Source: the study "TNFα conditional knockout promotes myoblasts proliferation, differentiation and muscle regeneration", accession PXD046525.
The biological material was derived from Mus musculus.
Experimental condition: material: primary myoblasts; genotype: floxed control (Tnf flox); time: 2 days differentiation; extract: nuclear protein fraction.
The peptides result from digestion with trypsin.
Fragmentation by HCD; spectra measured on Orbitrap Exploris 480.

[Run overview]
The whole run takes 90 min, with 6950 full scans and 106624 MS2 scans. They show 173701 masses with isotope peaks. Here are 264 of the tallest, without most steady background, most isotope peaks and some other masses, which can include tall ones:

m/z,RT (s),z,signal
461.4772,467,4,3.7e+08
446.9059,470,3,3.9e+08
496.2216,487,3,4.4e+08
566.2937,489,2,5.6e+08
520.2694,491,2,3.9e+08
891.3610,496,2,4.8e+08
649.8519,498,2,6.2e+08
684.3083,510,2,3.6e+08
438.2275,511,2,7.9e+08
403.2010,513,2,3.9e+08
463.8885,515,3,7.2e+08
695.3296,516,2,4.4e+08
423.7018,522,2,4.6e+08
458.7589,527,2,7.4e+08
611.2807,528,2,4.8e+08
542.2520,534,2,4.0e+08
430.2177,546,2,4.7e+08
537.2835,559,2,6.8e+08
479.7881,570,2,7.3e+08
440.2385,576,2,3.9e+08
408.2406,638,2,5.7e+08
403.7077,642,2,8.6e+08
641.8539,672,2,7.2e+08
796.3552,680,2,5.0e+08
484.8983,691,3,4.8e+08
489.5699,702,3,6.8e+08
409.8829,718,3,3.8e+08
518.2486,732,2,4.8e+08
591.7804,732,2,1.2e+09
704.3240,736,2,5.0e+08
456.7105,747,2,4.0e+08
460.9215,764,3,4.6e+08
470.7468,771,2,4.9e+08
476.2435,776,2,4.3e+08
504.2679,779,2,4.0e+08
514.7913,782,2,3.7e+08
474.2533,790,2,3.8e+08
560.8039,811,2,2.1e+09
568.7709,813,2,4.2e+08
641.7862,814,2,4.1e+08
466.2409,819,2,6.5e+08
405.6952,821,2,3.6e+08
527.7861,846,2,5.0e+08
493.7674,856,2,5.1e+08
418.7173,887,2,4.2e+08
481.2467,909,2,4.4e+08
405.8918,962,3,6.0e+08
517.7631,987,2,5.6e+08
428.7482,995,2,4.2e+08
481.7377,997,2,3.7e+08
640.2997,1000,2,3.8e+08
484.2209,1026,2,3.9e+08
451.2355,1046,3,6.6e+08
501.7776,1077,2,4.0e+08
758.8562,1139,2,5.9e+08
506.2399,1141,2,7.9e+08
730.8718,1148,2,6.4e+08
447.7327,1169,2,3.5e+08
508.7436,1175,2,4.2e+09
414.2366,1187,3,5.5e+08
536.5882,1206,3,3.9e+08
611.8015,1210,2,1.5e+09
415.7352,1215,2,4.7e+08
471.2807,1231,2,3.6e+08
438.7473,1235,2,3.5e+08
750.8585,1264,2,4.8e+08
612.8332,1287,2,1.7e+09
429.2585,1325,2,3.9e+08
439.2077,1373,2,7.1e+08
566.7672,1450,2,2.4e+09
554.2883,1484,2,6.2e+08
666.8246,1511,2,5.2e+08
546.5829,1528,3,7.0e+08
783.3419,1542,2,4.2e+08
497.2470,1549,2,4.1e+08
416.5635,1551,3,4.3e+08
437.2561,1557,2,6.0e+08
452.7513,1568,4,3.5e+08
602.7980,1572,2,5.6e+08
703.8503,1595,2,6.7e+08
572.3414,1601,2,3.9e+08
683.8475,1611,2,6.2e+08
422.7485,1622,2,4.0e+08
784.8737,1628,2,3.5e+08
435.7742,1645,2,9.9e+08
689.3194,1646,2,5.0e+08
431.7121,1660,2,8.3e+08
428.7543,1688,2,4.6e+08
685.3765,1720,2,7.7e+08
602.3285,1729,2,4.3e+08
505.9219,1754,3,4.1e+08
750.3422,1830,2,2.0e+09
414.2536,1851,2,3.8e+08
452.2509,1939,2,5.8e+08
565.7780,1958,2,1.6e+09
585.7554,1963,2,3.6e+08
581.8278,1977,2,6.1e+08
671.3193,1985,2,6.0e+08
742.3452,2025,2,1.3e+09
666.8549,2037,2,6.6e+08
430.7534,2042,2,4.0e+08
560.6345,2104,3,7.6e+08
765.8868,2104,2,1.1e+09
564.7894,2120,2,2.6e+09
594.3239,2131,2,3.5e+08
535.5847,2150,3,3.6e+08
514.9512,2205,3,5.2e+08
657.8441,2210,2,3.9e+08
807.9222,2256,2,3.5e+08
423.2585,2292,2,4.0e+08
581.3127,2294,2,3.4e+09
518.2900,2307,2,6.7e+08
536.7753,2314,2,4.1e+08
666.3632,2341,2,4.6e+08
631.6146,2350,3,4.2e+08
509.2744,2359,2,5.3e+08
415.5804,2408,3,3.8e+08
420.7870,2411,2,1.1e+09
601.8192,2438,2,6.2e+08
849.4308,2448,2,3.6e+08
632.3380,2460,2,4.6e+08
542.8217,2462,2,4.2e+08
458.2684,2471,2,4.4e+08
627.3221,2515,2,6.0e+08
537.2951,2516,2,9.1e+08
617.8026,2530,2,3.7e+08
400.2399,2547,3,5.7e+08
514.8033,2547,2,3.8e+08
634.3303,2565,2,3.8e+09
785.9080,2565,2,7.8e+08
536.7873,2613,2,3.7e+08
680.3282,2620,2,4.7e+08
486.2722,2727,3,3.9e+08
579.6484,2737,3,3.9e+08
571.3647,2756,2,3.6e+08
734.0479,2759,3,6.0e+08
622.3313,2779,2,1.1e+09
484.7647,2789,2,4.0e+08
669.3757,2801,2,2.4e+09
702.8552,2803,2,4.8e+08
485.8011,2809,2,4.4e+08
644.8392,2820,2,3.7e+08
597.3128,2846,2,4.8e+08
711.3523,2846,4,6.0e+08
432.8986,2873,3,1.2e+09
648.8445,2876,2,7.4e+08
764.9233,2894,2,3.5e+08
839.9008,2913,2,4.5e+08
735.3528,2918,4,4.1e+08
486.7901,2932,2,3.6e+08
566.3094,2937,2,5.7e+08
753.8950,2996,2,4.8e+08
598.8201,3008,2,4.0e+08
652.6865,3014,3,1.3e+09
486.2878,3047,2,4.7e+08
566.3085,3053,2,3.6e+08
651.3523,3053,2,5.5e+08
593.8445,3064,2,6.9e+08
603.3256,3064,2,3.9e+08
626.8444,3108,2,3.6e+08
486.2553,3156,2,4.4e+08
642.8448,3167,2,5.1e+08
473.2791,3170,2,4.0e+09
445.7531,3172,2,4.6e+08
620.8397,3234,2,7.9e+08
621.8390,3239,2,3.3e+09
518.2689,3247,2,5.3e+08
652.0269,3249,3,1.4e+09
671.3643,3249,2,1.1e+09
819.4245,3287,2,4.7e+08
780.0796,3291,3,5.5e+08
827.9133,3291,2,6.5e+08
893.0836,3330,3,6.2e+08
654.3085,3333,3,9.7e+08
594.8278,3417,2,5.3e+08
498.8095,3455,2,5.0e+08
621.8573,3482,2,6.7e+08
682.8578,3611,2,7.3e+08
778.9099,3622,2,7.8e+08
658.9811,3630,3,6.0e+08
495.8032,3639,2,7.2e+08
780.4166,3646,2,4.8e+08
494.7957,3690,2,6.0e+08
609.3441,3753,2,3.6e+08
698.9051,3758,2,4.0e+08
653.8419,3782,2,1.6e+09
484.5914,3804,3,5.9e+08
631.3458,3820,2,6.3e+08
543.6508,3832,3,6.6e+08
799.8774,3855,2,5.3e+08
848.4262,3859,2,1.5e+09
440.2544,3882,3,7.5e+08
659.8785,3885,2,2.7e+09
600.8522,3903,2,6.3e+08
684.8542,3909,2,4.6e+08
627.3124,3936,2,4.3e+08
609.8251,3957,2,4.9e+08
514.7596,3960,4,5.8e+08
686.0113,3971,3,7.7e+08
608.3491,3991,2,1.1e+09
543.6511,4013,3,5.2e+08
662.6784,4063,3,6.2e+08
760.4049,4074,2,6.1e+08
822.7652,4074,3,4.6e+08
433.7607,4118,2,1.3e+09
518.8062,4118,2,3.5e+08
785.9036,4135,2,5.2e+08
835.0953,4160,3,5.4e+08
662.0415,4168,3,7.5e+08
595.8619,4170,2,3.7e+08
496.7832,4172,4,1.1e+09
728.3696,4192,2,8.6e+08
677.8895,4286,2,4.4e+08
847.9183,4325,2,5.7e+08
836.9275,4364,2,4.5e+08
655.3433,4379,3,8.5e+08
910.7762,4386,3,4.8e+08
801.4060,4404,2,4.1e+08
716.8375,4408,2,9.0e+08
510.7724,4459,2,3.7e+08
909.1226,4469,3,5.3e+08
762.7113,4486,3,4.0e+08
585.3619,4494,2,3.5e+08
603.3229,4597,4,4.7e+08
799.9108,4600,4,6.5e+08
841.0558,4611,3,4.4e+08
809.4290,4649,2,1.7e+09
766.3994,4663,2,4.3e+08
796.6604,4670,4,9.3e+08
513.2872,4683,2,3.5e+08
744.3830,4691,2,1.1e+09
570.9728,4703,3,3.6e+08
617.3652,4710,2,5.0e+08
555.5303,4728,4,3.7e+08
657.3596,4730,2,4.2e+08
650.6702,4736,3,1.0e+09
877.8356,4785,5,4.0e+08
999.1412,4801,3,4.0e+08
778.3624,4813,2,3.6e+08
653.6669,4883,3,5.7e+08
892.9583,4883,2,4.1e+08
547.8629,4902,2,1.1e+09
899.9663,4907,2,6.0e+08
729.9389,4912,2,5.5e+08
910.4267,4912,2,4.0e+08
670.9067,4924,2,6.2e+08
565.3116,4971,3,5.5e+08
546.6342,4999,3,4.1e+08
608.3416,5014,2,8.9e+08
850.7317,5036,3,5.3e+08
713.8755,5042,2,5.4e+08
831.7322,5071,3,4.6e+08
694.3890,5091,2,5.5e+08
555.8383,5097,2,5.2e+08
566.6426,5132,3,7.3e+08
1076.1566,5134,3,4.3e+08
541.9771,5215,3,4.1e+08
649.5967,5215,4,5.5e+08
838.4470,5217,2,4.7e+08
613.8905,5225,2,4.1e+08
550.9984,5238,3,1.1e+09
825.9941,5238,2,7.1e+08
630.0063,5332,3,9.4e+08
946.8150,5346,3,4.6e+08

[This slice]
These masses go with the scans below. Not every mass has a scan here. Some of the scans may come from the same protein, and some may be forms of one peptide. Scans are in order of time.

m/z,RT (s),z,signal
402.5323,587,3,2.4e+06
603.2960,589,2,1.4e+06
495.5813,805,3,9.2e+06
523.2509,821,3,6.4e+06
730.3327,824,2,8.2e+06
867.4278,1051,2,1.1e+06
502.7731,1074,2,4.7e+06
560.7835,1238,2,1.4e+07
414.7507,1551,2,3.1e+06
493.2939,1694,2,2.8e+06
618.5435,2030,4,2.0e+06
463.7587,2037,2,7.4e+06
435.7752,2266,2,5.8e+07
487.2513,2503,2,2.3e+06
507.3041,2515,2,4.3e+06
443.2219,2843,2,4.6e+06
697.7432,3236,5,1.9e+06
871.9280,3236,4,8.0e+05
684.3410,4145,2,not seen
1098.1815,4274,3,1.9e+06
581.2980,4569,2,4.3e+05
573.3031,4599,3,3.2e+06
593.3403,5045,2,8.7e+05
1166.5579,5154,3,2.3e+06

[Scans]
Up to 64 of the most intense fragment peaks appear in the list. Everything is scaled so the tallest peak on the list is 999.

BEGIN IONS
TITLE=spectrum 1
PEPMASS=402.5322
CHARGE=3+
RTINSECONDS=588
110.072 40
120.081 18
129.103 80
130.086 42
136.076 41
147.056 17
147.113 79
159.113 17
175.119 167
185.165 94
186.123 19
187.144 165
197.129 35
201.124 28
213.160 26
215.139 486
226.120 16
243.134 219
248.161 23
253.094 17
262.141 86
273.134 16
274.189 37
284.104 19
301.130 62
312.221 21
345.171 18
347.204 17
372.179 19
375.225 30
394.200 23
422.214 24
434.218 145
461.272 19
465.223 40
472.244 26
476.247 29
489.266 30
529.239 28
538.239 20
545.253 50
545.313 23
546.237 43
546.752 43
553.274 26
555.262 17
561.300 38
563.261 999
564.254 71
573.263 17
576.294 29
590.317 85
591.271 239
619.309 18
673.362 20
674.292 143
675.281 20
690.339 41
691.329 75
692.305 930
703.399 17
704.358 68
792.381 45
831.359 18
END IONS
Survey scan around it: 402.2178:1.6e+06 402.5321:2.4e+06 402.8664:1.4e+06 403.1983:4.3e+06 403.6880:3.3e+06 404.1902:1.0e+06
Best candidate: LYHDSTNIDK, 0.90
Fragment matches: 110.072 = immonium H, 129.103 = y1-18, 130.086 = y1-17, 136.076 = immonium Y, 147.113 = y1, 262.141 = y2, 375.225 = y3, 465.223 = y8^2, 472.244 = y4-17, 489.266 = y4, 529.239 = b4, 538.239 = y9-17^2, 546.752 = y9^2, 590.317 = y5, 792.381 = y7, 831.359 = b7

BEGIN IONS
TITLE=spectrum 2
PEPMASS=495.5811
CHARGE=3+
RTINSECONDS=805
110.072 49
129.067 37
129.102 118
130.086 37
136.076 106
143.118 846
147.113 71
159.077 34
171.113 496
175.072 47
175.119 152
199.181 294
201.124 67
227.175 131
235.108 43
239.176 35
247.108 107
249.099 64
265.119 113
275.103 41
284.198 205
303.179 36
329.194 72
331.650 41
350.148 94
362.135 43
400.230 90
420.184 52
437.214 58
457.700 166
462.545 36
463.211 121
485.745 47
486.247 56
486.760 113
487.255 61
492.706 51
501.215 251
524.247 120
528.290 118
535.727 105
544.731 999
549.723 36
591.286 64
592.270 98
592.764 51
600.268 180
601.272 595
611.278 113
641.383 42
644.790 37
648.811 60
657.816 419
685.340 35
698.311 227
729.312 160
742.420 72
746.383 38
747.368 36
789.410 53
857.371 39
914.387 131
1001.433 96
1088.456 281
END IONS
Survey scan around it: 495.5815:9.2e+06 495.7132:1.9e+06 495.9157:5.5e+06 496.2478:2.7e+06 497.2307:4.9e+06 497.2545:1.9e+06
Best candidate: AVLLSSGQEHC[Carbamidomethyl]QR, 0.99
Fragment matches: 110.072 = immonium H, 143.118 = a2, 171.113 = b2, 175.072 = internal-SS, 175.119 = y1, 199.181 = internal-LL-28, 201.124 = internal-LS, 227.175 = internal-LL, 284.198 = b3, 303.179 = y2, 420.184 = y6-18^2, 457.700 = y7^2, 463.211 = y3, 492.706 = y8-17^2, 501.215 = y8^2, 535.727 = y9-18^2, 544.731 = y9^2, 592.270 = y10-18^2, 592.764 = y10-17^2, 600.268 = y4, 601.272 = y10^2, 648.811 = y11-18^2, 657.816 = y11^2, 729.312 = y5, 857.371 = y6, 914.387 = y7, 1001.433 = y8, 1088.456 = y9
Probable second peptide in the scan: EYSSSFDR (2+), giving 437.214 = y3, 524.247 = y4, 611.278 = y5, 698.311 = y6

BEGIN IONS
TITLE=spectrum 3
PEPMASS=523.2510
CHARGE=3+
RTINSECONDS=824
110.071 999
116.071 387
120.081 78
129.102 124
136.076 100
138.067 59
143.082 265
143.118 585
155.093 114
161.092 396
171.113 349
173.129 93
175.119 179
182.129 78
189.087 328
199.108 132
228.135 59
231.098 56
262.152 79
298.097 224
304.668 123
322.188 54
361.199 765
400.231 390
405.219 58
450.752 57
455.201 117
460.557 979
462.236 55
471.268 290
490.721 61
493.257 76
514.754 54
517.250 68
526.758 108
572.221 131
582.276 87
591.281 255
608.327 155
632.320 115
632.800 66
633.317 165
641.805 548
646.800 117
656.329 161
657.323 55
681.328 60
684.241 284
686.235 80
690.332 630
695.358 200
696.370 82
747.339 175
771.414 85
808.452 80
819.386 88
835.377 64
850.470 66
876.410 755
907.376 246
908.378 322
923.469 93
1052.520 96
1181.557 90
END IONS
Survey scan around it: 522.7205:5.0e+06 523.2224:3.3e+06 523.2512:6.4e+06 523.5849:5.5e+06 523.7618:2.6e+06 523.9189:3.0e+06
Best candidate: STPTEEDLSHAPQR, 0.99
Fragment matches: 110.071 = immonium H, 161.092 = a2, 175.119 = y1, 189.087 = b2, 304.668 = y5^2, 400.231 = y3, 460.557 = y12^3, 462.236 = y8^2, 471.268 = y4, 517.250 = precursor-18^3, 526.758 = y9^2, 572.221 = internal-PTEED, 582.276 = y10-18^2, 591.281 = y10^2, 608.327 = y5, 632.800 = y11-18^2, 641.805 = y11^2, 681.328 = y12-18^2, 690.332 = y12^2, 695.358 = y6, 923.469 = y8, 1052.520 = y9, 1181.557 = y10

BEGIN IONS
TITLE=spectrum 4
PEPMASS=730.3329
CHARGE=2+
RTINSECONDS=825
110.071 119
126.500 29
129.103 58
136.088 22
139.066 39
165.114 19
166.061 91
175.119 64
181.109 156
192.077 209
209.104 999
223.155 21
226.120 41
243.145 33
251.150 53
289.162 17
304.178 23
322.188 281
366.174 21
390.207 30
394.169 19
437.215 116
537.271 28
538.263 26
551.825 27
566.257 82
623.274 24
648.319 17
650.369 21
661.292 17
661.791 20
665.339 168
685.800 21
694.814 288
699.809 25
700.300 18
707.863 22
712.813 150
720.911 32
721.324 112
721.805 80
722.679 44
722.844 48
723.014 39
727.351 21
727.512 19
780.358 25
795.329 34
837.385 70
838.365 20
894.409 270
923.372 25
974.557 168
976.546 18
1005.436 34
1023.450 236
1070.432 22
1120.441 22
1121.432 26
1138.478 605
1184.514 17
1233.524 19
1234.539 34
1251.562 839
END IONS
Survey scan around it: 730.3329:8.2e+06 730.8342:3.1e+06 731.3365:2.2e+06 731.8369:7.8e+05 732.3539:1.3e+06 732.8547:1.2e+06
Best candidate: AHLDEGGDQFTNR, 0.99
Fragment matches: 110.071 = immonium H, 175.119 = y1, 181.109 = a2, 209.104 = b2, 223.155 = internal-HL-28, 251.150 = internal-HL, 289.162 = y2, 304.178 = b3-18, 322.188 = b3, 390.207 = y3, 437.215 = b4, 538.263 = a5, 566.257 = b5, 623.274 = b6, 665.339 = y5, 694.814 = y12^2, 721.324 = precursor-18^2, 780.358 = y6, 795.329 = b8, 837.385 = y7, 894.409 = y8, 1005.436 = y9-18, 1023.450 = y9, 1138.478 = y10, 1234.539 = y11-17, 1251.562 = y11

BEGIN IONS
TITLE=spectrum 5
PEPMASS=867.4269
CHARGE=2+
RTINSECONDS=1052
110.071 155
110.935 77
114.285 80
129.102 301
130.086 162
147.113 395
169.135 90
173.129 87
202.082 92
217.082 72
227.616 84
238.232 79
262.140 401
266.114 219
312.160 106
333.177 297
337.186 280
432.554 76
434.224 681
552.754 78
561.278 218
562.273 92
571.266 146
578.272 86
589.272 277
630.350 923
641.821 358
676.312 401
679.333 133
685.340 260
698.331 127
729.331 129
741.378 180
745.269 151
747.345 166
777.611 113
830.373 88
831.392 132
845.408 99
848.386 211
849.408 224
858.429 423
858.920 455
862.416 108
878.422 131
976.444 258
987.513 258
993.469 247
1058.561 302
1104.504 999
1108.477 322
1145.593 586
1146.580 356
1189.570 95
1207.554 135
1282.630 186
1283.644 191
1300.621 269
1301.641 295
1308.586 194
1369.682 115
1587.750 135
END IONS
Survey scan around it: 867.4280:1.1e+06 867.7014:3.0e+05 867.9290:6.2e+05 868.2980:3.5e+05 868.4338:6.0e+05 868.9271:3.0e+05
Best candidate: [Gln->pyro-Glu]-QGPVSHSATQQPVTADK, 0.99
Fragment matches: 110.071 = immonium H, 129.102 = y1-18, 130.086 = y1-17, 147.113 = y1, 262.140 = y2, 266.114 = b3, 333.177 = y3, 434.224 = y4, 552.754 = b11^2, 561.278 = a6, 571.266 = b6-18, 589.272 = b6, 630.350 = y6, 641.821 = y12^2, 676.312 = b7, 685.340 = y13^2, 729.331 = b8-18, 741.378 = y7-17, 747.345 = b8, 830.373 = b9-18, 848.386 = b9, 858.429 = precursor-18^2, 858.920 = precursor-17^2, 976.444 = b10, 987.513 = y9, 1058.561 = y10, 1104.504 = b11, 1145.593 = y11, 1282.630 = y12, 1283.644 = y12 isotope, 1300.621 = b13, 1369.682 = y13, 1587.750 = b16

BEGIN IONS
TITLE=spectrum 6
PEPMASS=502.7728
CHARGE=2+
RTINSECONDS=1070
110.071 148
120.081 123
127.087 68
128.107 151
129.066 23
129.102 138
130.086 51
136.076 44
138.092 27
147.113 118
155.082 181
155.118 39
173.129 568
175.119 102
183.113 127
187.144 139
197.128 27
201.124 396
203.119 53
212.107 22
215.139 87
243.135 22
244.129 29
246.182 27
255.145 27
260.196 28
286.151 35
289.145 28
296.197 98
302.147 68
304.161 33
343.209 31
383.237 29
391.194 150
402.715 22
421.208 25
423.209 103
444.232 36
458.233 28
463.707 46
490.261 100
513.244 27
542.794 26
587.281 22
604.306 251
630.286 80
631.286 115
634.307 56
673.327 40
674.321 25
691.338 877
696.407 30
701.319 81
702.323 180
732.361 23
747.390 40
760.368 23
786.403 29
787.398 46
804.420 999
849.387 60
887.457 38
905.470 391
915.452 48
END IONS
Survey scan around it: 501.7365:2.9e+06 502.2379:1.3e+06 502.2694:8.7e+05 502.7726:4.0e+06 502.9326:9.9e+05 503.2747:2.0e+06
Best candidate: VTLSNVSER, 0.99
Fragment matches: 173.129 = a2, 175.119 = y1, 183.113 = b2-18, 187.144 = internal-TL-28, 197.128 = internal-TL-18, 201.124 = b2, 215.139 = internal-TL, 286.151 = y2-18, 296.197 = b3-18, 304.161 = y2, 391.194 = y3, 402.715 = y7^2, 444.232 = y8-18^2, 490.261 = y4, 587.281 = y5-17, 604.306 = y5, 673.327 = y6-18, 691.338 = y6, 787.398 = y7-17, 804.420 = y7, 887.457 = y8-18, 905.470 = y8

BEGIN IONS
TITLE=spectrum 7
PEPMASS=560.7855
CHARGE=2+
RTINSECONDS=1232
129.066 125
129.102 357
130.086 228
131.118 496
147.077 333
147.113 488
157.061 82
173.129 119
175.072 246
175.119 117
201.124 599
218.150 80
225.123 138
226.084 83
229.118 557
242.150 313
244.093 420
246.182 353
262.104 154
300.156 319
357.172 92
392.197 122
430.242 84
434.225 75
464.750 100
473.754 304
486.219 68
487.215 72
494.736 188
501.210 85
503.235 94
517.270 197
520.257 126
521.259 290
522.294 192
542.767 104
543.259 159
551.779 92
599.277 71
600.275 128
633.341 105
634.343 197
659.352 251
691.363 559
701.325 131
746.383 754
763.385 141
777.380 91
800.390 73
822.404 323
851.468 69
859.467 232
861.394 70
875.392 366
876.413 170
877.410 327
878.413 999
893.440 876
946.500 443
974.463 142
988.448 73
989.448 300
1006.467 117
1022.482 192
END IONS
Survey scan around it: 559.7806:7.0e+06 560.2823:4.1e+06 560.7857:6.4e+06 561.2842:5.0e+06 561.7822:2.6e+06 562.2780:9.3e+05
Best candidate: SSSLSHFEVK, 0.99
Fragment matches: 129.102 = y1-18, 130.086 = y1-17, 147.077 = a2, 147.113 = y1, 157.061 = b2-18, 175.072 = b2, 244.093 = b3-18, 246.182 = y2, 262.104 = b3, 430.242 = y7^2, 464.750 = y8-18^2, 473.754 = y8^2, 501.210 = internal-SHFE, 517.270 = y9^2, 522.294 = y4, 551.779 = precursor-18^2, 599.277 = b6, 659.352 = y5, 746.383 = y6, 859.467 = y7, 875.392 = b8, 946.500 = y8, 974.463 = b9

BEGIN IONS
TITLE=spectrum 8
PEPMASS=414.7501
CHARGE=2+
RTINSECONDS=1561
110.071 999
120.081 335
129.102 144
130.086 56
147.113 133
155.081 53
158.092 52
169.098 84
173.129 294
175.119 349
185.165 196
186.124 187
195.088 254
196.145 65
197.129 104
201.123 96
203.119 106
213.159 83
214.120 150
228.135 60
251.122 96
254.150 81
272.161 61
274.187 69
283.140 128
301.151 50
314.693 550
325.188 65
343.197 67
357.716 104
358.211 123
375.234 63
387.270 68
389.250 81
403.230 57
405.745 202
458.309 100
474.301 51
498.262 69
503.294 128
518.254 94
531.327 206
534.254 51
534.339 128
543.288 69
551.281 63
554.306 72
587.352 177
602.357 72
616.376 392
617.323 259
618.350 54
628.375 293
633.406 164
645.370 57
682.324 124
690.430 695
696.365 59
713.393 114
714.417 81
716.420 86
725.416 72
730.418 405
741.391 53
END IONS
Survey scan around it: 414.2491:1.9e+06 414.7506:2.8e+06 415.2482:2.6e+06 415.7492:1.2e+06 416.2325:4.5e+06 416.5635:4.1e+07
Best candidate: none found

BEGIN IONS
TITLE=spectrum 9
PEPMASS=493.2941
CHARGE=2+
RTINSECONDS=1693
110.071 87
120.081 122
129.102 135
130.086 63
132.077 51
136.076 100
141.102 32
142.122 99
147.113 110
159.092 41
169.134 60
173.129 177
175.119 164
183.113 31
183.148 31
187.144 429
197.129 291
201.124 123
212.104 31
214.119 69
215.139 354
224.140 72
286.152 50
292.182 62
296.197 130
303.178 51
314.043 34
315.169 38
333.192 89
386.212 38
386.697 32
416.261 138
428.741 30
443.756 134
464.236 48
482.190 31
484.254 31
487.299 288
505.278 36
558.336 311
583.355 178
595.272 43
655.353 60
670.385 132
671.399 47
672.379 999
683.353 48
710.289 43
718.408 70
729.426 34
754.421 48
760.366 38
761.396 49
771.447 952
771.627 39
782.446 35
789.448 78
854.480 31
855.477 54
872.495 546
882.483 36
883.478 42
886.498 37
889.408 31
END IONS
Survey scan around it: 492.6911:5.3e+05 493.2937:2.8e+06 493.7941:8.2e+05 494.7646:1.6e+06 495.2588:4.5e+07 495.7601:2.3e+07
Best candidate: ITVNAALQR, 0.99
Fragment matches: 173.129 = internal-TV-28, 175.119 = y1, 183.113 = internal-TV-18, 187.144 = a2, 197.129 = b2-18, 201.124 = internal-TV, 214.119 = internal-VN, 215.139 = b2, 286.152 = y2-17, 296.197 = b3-18, 303.178 = y2, 315.169 = internal-TVN, 416.261 = y3, 487.299 = y4, 558.336 = y5, 655.353 = y6-17, 672.379 = y6, 754.421 = y7-17, 771.447 = y7, 854.480 = y8-18, 872.495 = y8

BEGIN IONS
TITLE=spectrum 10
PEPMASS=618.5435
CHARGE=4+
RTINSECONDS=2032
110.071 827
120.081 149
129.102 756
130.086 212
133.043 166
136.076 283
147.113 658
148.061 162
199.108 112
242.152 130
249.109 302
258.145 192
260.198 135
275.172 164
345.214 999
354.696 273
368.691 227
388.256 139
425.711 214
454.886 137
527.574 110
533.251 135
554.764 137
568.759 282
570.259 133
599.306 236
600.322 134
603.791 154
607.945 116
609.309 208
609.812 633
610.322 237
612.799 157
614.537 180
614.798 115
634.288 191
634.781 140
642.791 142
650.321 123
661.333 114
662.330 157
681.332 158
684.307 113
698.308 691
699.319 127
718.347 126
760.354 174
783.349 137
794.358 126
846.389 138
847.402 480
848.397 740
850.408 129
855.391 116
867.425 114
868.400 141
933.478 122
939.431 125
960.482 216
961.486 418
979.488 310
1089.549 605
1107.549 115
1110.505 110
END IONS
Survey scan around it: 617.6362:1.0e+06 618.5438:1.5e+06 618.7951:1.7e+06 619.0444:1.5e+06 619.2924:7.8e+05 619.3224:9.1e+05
Best candidate: LREEAHNMGSVHMSEIC[Carbamidomethyl]TELK, 0.99
Fragment matches: 110.071 = immonium H, 129.102 = y1-18, 130.086 = y1-17, 133.043 = immonium C(cam), 147.113 = y1, 260.198 = y2, 368.691 = b6^2, 425.711 = b7^2, 570.259 = b15^3, 599.306 = b5, 603.791 = b11-18^2, 607.945 = b16^3, 612.799 = b11^2, 650.321 = y5, 681.332 = b12^2, 850.408 = b7, 868.400 = y15^2, 979.488 = y8, 1110.505 = y9

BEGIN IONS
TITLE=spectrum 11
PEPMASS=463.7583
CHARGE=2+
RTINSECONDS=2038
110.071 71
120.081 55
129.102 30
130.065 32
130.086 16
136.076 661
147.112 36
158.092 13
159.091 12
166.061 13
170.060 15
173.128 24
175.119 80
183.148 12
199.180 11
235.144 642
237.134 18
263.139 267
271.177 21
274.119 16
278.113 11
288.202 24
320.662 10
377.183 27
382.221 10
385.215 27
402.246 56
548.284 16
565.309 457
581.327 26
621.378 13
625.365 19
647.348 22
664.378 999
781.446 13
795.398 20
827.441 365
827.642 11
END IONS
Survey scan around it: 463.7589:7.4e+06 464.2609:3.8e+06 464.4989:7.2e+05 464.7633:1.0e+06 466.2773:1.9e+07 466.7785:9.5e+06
Best candidate: VYVYNLR, 0.99
Fragment matches: 136.076 = immonium Y, 158.092 = y1-17, 175.119 = y1, 235.144 = a2, 263.139 = b2, 271.177 = y2-17, 278.113 = internal-YN, 288.202 = y2, 377.183 = internal-VYN, 385.215 = y3-17, 402.246 = y3, 548.284 = y4-17, 565.309 = y4, 647.348 = y5-17, 664.378 = y5, 827.441 = y6

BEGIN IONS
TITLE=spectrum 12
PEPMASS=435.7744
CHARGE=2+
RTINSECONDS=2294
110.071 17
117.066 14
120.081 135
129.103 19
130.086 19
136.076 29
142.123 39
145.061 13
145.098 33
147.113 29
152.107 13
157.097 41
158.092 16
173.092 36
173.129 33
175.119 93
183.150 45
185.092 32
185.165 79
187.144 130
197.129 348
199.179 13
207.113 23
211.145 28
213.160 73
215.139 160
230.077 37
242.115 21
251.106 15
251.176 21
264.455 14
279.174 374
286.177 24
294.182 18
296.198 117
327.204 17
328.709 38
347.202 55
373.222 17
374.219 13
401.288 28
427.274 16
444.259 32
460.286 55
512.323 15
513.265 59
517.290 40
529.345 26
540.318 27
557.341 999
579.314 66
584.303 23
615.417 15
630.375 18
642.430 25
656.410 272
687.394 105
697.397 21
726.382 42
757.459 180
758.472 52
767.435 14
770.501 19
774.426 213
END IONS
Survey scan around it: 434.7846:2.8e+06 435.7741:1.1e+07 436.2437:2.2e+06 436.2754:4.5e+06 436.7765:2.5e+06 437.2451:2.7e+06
Best candidate: ITVPIATR, 0.99
Fragment matches: 145.098 = internal-AT-28, 158.092 = y1-17, 173.092 = internal-AT, 175.119 = y1, 183.150 = internal-PI-28, 187.144 = a2, 197.129 = b2-18, 211.145 = internal-PI, 215.139 = b2, 279.174 = y5^2, 286.177 = internal-IAT, 296.198 = b3-18, 328.709 = y6^2, 347.202 = y3, 460.286 = y4, 540.318 = y5-17, 557.341 = y5, 656.410 = y6, 757.459 = y7

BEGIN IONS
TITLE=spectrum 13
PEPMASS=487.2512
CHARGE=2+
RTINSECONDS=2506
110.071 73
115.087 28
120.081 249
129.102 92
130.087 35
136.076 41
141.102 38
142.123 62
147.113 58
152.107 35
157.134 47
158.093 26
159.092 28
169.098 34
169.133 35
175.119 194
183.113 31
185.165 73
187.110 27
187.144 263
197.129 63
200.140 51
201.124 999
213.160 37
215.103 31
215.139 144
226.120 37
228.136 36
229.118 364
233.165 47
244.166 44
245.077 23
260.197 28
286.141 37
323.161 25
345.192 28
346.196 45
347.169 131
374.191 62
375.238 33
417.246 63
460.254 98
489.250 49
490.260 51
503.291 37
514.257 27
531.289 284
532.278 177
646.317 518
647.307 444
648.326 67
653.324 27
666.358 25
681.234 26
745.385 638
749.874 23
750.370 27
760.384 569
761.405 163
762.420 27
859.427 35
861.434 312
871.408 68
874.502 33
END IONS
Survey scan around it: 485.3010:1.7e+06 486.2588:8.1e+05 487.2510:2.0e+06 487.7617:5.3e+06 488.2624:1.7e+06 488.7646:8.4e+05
Best candidate: DIVDALGDR, 0.99
Fragment matches: 158.093 = y1-17, 175.119 = y1, 185.165 = internal-IV-28, 187.110 = internal-VD-28, 201.124 = a2, 213.160 = internal-IV, 215.103 = internal-VD, 229.118 = b2, 286.141 = internal-VDA, 347.169 = y3, 460.254 = y4, 514.257 = b5, 531.289 = y5, 646.317 = y6, 745.385 = y7

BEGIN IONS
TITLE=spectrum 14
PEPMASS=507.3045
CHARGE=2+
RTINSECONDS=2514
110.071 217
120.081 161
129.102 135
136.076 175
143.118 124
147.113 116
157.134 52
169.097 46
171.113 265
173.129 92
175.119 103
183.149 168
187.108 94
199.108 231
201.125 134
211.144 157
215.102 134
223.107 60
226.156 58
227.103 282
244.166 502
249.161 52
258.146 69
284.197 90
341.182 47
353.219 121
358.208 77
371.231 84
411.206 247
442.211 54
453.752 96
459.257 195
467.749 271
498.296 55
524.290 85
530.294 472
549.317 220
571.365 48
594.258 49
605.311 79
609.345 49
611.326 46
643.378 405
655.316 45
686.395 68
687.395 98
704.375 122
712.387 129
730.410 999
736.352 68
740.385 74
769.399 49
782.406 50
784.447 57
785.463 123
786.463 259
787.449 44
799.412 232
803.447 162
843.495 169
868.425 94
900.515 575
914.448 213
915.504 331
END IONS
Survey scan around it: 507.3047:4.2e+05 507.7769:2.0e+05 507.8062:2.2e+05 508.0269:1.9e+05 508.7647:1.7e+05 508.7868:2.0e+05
Best candidate: LGLSLATNPK, 0.99
Fragment matches: 129.102 = y1-18, 143.118 = a2, 147.113 = y1, 171.113 = b2, 173.129 = internal-LS-28, 201.125 = internal-LS, 226.156 = y2-18, 244.166 = y2, 258.146 = internal-GLS, 284.197 = b3, 341.182 = y3-17, 353.219 = b4-18, 358.208 = y3, 371.231 = b4, 459.257 = y4, 498.296 = precursor-18^2, 530.294 = y5, 643.378 = y6, 730.410 = y7, 843.495 = y8, 900.515 = y9

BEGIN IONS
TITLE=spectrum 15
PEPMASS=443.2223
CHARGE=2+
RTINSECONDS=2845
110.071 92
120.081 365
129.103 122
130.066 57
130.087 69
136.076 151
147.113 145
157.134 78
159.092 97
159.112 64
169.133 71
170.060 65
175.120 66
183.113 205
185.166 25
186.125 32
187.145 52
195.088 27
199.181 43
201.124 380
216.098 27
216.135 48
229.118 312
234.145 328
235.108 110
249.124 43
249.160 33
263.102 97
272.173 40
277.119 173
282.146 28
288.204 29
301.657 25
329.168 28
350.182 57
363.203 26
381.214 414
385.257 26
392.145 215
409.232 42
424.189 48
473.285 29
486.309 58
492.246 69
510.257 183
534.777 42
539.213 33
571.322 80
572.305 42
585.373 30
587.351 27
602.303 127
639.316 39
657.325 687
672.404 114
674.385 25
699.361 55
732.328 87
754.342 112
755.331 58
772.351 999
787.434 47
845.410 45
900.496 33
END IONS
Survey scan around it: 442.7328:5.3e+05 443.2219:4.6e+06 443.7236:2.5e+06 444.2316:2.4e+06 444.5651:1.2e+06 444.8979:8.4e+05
Best candidate: LDFEFSK, 0.99
Fragment matches: 120.081 = immonium F, 129.103 = y1-18, 130.087 = y1-17, 147.113 = y1, 201.124 = a2, 216.135 = y2-18, 229.118 = b2, 234.145 = y2, 235.108 = internal-FS, 249.124 = internal-FE-28, 263.102 = internal-DF, 277.119 = internal-FE, 329.168 = y5^2, 363.203 = y3-18, 381.214 = y3, 392.145 = internal-DFE, 424.189 = internal-FEF, 492.246 = y4-18, 510.257 = y4, 539.213 = internal-DFEF, 639.316 = y5-18, 657.325 = y5, 754.342 = y6-18, 755.331 = y6-17, 772.351 = y6

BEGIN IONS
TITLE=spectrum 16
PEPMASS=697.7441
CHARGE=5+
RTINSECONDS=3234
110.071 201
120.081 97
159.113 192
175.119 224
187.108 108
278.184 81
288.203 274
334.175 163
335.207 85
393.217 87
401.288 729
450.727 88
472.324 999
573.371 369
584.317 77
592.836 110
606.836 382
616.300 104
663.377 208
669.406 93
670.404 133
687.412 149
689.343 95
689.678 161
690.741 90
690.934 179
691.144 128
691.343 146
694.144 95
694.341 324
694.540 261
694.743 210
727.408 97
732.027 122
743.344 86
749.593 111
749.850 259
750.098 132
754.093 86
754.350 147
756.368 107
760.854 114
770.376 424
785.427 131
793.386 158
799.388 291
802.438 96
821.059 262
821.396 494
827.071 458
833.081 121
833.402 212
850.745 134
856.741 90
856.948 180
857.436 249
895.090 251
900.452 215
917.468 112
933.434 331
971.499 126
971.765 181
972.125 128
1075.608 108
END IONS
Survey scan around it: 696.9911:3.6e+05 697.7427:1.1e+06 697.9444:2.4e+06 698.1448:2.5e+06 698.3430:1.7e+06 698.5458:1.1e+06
Best candidate: SVFLHHLQIHLGAGSDSHEQDSTADDNTALLR, 0.99
Fragment matches: 110.071 = immonium H, 120.081 = immonium F, 159.113 = a2, 175.119 = y1, 187.108 = b2, 278.184 = y5-18^2, 288.203 = y2, 334.175 = b3, 335.207 = y6-18^2, 393.217 = y7-17^2, 401.288 = y3, 450.727 = y8-17^2, 472.324 = y4, 573.371 = y5, 584.317 = b5, 606.836 = b10^2, 663.377 = b11^2, 669.406 = y6-18, 687.412 = y6, 689.343 = b19^3, 689.678 = b19^3 isotope, 694.144 = precursor-18^5, 694.341 = precursor-17^5, 694.540 = precursor-17^5 isotope, 694.743 = precursor-17^5 2nd isotope, 727.408 = b13^2, 732.027 = b20^3, 770.376 = b21^3, 785.427 = y7-17, 799.388 = b22^3, 802.438 = y7, 856.741 = b24^3, 856.948 = b16^2, 895.090 = b25^3, 900.452 = b17^2, 917.468 = y8, 933.434 = b26^3, 1075.608 = b9

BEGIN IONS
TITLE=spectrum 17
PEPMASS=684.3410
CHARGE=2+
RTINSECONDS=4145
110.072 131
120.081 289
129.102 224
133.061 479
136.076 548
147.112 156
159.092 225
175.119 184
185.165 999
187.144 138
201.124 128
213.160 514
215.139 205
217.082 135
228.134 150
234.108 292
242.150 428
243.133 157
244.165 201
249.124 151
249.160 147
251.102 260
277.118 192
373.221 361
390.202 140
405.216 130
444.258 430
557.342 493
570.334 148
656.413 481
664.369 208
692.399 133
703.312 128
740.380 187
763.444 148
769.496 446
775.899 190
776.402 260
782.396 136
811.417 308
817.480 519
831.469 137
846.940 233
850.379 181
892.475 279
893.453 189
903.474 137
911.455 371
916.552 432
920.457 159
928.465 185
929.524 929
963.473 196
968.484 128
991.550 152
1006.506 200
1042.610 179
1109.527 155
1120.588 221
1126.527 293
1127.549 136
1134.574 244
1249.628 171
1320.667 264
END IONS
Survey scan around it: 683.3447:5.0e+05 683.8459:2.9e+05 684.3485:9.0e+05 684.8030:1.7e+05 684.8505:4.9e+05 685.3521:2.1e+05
Best candidate: GAIYIFHGFQTN, 0.99
Fragment matches: 110.072 = immonium H, 120.081 = immonium F, 133.061 = y1, 136.076 = immonium Y, 217.082 = y2-17, 234.108 = y2, 242.150 = b3, 405.216 = b4, 703.312 = y6, 850.379 = y7, 963.473 = y8, 1006.506 = b9, 1126.527 = y9, 1134.574 = b10

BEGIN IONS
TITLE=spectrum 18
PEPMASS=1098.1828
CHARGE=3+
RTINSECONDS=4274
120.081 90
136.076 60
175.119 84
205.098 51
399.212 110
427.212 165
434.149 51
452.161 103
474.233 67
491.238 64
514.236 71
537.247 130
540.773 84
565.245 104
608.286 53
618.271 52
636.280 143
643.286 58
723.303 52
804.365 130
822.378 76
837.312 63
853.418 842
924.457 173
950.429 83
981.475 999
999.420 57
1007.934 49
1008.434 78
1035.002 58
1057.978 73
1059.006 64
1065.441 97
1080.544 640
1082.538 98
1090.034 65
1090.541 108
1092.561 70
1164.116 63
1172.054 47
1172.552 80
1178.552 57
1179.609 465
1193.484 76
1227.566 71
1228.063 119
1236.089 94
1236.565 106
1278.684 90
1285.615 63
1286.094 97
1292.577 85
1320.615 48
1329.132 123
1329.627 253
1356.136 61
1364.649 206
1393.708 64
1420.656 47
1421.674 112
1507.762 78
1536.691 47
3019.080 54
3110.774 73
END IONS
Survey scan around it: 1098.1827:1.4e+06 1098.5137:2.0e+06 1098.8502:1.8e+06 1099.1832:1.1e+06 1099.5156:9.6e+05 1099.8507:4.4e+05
Best candidate: FGSC[Carbamidomethyl]IASVQDLNQDSYNDVVVGAPLEDSHR, 0.99
Fragment matches: 120.081 = immonium F, 136.076 = immonium Y, 175.119 = y1, 205.098 = b2, 399.212 = y3, 427.212 = y7^2, 434.149 = b4-18, 452.161 = b4, 491.238 = y9^2, 514.236 = y4, 537.247 = a5, 540.773 = y10^2, 565.245 = b5, 608.286 = a6, 618.271 = b6-18, 636.280 = b6, 643.286 = y5, 723.303 = b7, 804.365 = b8-18, 822.378 = b8, 853.418 = y7, 924.457 = y8, 950.429 = b9, 981.475 = y9, 1057.978 = y19^2, 1080.544 = y10, 1172.054 = y21^2, 1172.552 = y21^2 isotope, 1178.552 = b11, 1179.609 = y11, 1227.566 = y22-17^2, 1228.063 = y22-17^2 isotope, 1236.089 = y22^2, 1278.684 = y12, 1285.615 = y23^2, 1292.577 = b12, 1320.615 = y24-17^2, 1329.132 = y24^2, 1329.627 = y24^2 isotope, 1356.136 = y25-17^2, 1364.649 = y25^2, 1393.708 = y13, 1420.656 = b13, 1507.762 = y14

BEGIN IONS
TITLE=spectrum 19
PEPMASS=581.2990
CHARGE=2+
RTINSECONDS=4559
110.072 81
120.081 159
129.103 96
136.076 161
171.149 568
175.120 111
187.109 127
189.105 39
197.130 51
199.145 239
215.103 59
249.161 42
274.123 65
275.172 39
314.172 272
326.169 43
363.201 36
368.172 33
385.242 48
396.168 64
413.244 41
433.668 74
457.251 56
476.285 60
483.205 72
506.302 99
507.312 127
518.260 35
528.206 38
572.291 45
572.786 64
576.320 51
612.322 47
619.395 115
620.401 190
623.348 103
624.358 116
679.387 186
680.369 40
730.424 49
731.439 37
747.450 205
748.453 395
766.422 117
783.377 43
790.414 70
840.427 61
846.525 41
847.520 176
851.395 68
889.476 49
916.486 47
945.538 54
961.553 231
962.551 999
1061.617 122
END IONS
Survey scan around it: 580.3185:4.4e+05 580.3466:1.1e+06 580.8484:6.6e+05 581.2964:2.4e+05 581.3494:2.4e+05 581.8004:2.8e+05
Best candidate: no peptide assigned

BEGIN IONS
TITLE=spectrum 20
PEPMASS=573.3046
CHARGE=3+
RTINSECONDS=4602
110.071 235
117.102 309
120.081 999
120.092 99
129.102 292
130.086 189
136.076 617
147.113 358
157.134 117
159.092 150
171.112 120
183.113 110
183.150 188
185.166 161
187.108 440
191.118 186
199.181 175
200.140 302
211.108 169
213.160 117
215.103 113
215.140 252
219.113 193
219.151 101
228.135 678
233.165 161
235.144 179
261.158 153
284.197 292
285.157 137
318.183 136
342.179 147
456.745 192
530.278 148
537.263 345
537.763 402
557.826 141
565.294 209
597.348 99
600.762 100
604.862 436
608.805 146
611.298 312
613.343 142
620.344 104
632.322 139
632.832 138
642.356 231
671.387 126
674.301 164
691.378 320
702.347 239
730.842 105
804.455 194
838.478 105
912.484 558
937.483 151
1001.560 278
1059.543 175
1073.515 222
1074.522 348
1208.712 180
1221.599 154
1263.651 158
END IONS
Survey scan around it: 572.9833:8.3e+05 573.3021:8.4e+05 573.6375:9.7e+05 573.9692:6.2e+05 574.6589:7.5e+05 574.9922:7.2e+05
Best candidate: VQNLGFFPIHGVMMK, 0.99
Fragment matches: 110.071 = immonium H, 120.081 = immonium F, 129.102 = y1-18, 130.086 = y1-17, 147.113 = y1, 200.140 = a2, 211.108 = b2-17, 228.135 = b2, 285.157 = internal-NLG, 318.183 = internal-LGF, 342.179 = b3, 456.745 = y8^2, 530.278 = y9^2, 565.294 = y5, 632.322 = y11^2, 702.347 = y6, 912.484 = y8, 1059.543 = y9, 1263.651 = y11

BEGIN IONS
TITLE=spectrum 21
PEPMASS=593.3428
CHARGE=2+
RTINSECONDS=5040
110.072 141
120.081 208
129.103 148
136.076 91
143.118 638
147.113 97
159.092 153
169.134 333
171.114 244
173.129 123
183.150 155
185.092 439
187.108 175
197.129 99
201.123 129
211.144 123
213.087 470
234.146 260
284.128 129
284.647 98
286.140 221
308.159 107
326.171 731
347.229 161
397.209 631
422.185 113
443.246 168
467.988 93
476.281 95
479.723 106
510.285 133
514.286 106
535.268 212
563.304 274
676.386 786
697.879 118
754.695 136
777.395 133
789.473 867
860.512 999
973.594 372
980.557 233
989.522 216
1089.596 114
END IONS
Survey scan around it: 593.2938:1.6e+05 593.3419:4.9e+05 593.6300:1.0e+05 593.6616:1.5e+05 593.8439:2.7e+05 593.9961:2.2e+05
Best candidate: DPLAILSEISK, 0.99
Fragment matches: 129.103 = y1-18, 147.113 = y1, 173.129 = internal-LS-28, 183.150 = internal-PL-28, 185.092 = a2, 201.123 = internal-LS, 211.144 = internal-PL, 213.087 = b2, 234.146 = y2, 308.159 = b3-18, 326.171 = b3, 347.229 = y3, 397.209 = b4, 563.304 = y5, 676.386 = y6, 789.473 = y7, 860.512 = y8, 973.594 = y9

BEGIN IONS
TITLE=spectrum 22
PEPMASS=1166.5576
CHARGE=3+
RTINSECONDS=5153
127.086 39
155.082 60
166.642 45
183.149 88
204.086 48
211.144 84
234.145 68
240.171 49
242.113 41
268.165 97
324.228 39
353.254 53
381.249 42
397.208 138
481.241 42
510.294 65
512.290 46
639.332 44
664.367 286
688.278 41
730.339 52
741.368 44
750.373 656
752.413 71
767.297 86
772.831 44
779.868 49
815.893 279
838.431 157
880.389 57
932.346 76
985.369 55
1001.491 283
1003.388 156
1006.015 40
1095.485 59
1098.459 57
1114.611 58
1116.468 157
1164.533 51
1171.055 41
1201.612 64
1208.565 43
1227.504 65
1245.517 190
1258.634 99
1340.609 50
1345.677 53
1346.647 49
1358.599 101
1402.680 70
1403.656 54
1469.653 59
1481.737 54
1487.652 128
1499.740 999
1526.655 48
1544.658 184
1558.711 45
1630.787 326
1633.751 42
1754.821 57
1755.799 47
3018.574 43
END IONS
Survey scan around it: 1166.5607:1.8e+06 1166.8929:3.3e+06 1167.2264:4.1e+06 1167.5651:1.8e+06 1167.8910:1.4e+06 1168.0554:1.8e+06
Best candidate: LDDQSEDEALELEGPLIMPGSGSIYSSPGLYSK, 0.99
Fragment matches: 127.086 = internal-GP-28, 155.082 = internal-GP, 183.149 = internal-PL-28, 211.144 = internal-PL, 234.145 = y2, 242.113 = internal-PGS, 268.165 = internal-GPL, 324.228 = internal-PLI, 381.249 = internal-GPLI, 397.208 = y3, 510.294 = y4, 664.367 = y6, 688.278 = b6, 741.368 = y15-18^2, 750.373 = y15^2, 815.893 = y16^2, 838.431 = y8, 932.346 = b8, 985.369 = b9-18, 1001.491 = y9, 1003.388 = b9, 1006.015 = y20^2, 1098.459 = b10-18, 1116.468 = b10, 1201.612 = y11, 1227.504 = b11-18, 1245.517 = b11, 1258.634 = y12, 1345.677 = y13, 1358.599 = b12, 1402.680 = y14, 1481.737 = y15-18, 1487.652 = b13, 1499.740 = y15, 1526.655 = b14-18, 1544.658 = b14, 1630.787 = y16

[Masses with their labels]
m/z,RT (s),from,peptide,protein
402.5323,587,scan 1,LYHDSTNIDK,Arhgap5
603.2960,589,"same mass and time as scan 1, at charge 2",LYHDSTNIDK,Arhgap5
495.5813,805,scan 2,AVLLSSGQEHC[Carbamidomethyl]QR,Itga11
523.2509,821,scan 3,STPTEEDLSHAPQR,Itga11
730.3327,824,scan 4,AHLDEGGDQFTNR,Itga11
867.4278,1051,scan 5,[Gln->pyro-Glu]-QGPVSHSATQQPVTADK,Wac
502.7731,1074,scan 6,VTLSNVSER,Itga11
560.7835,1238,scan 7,SSSLSHFEVK,Itga11
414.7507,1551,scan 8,not assigned,-
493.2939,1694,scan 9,ITVNAALQR,Itga11
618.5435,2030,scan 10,LREEAHNMGSVHMSEIC[Carbamidomethyl]TELK,Wac
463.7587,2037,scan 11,VYVYNLR,Itga11
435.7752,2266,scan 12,ITVPIATR,Itga11
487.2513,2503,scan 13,DIVDALGDR,Itga11
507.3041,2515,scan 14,LGLSLATNPK,Itga11
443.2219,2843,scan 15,LDFEFSK,Itga11
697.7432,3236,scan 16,SVFLHHLQIHLGAGSDSHEQDSTADDNTALLR,Itga11
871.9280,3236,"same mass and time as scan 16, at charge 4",SVFLHHLQIHLGAGSDSHEQDSTADDNTALLR,Itga11
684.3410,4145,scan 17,GAIYIFHGFQTN,Itga11
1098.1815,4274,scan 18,FGSC[Carbamidomethyl]IASVQDLNQDSYNDVVVGAPLEDSHR,Itga11
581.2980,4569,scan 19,not assigned,-
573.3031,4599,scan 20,VQNLGFFPIHGVMMK,Itga11
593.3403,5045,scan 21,DPLAILSEISK,Trip10
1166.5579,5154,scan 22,LDDQSEDEALELEGPLIMPGSGSIYSSPGLYSK,Fermt2

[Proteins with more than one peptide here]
- Scans 2, 3, 4, 6, 7, 9, 11, 12, 13, 14, 15, 16, 17, 18 and 20: 15 peptides of Integrin alpha-11 (Itga11, P61622). These scans cover residues 91-99, 105-114, 340-348, 515-521, 542-583, 706-731, 910-948, 962-971, 992-1014, 1045-1058 and 1103-1111 of its 1188 residues.
- Scans 5 and 10: 2 peptides of WW domain-containing adapter protein with coiled-coil (Wac, Q924H7). These scans cover residues 487-503 and 585-605 of its 646 residues.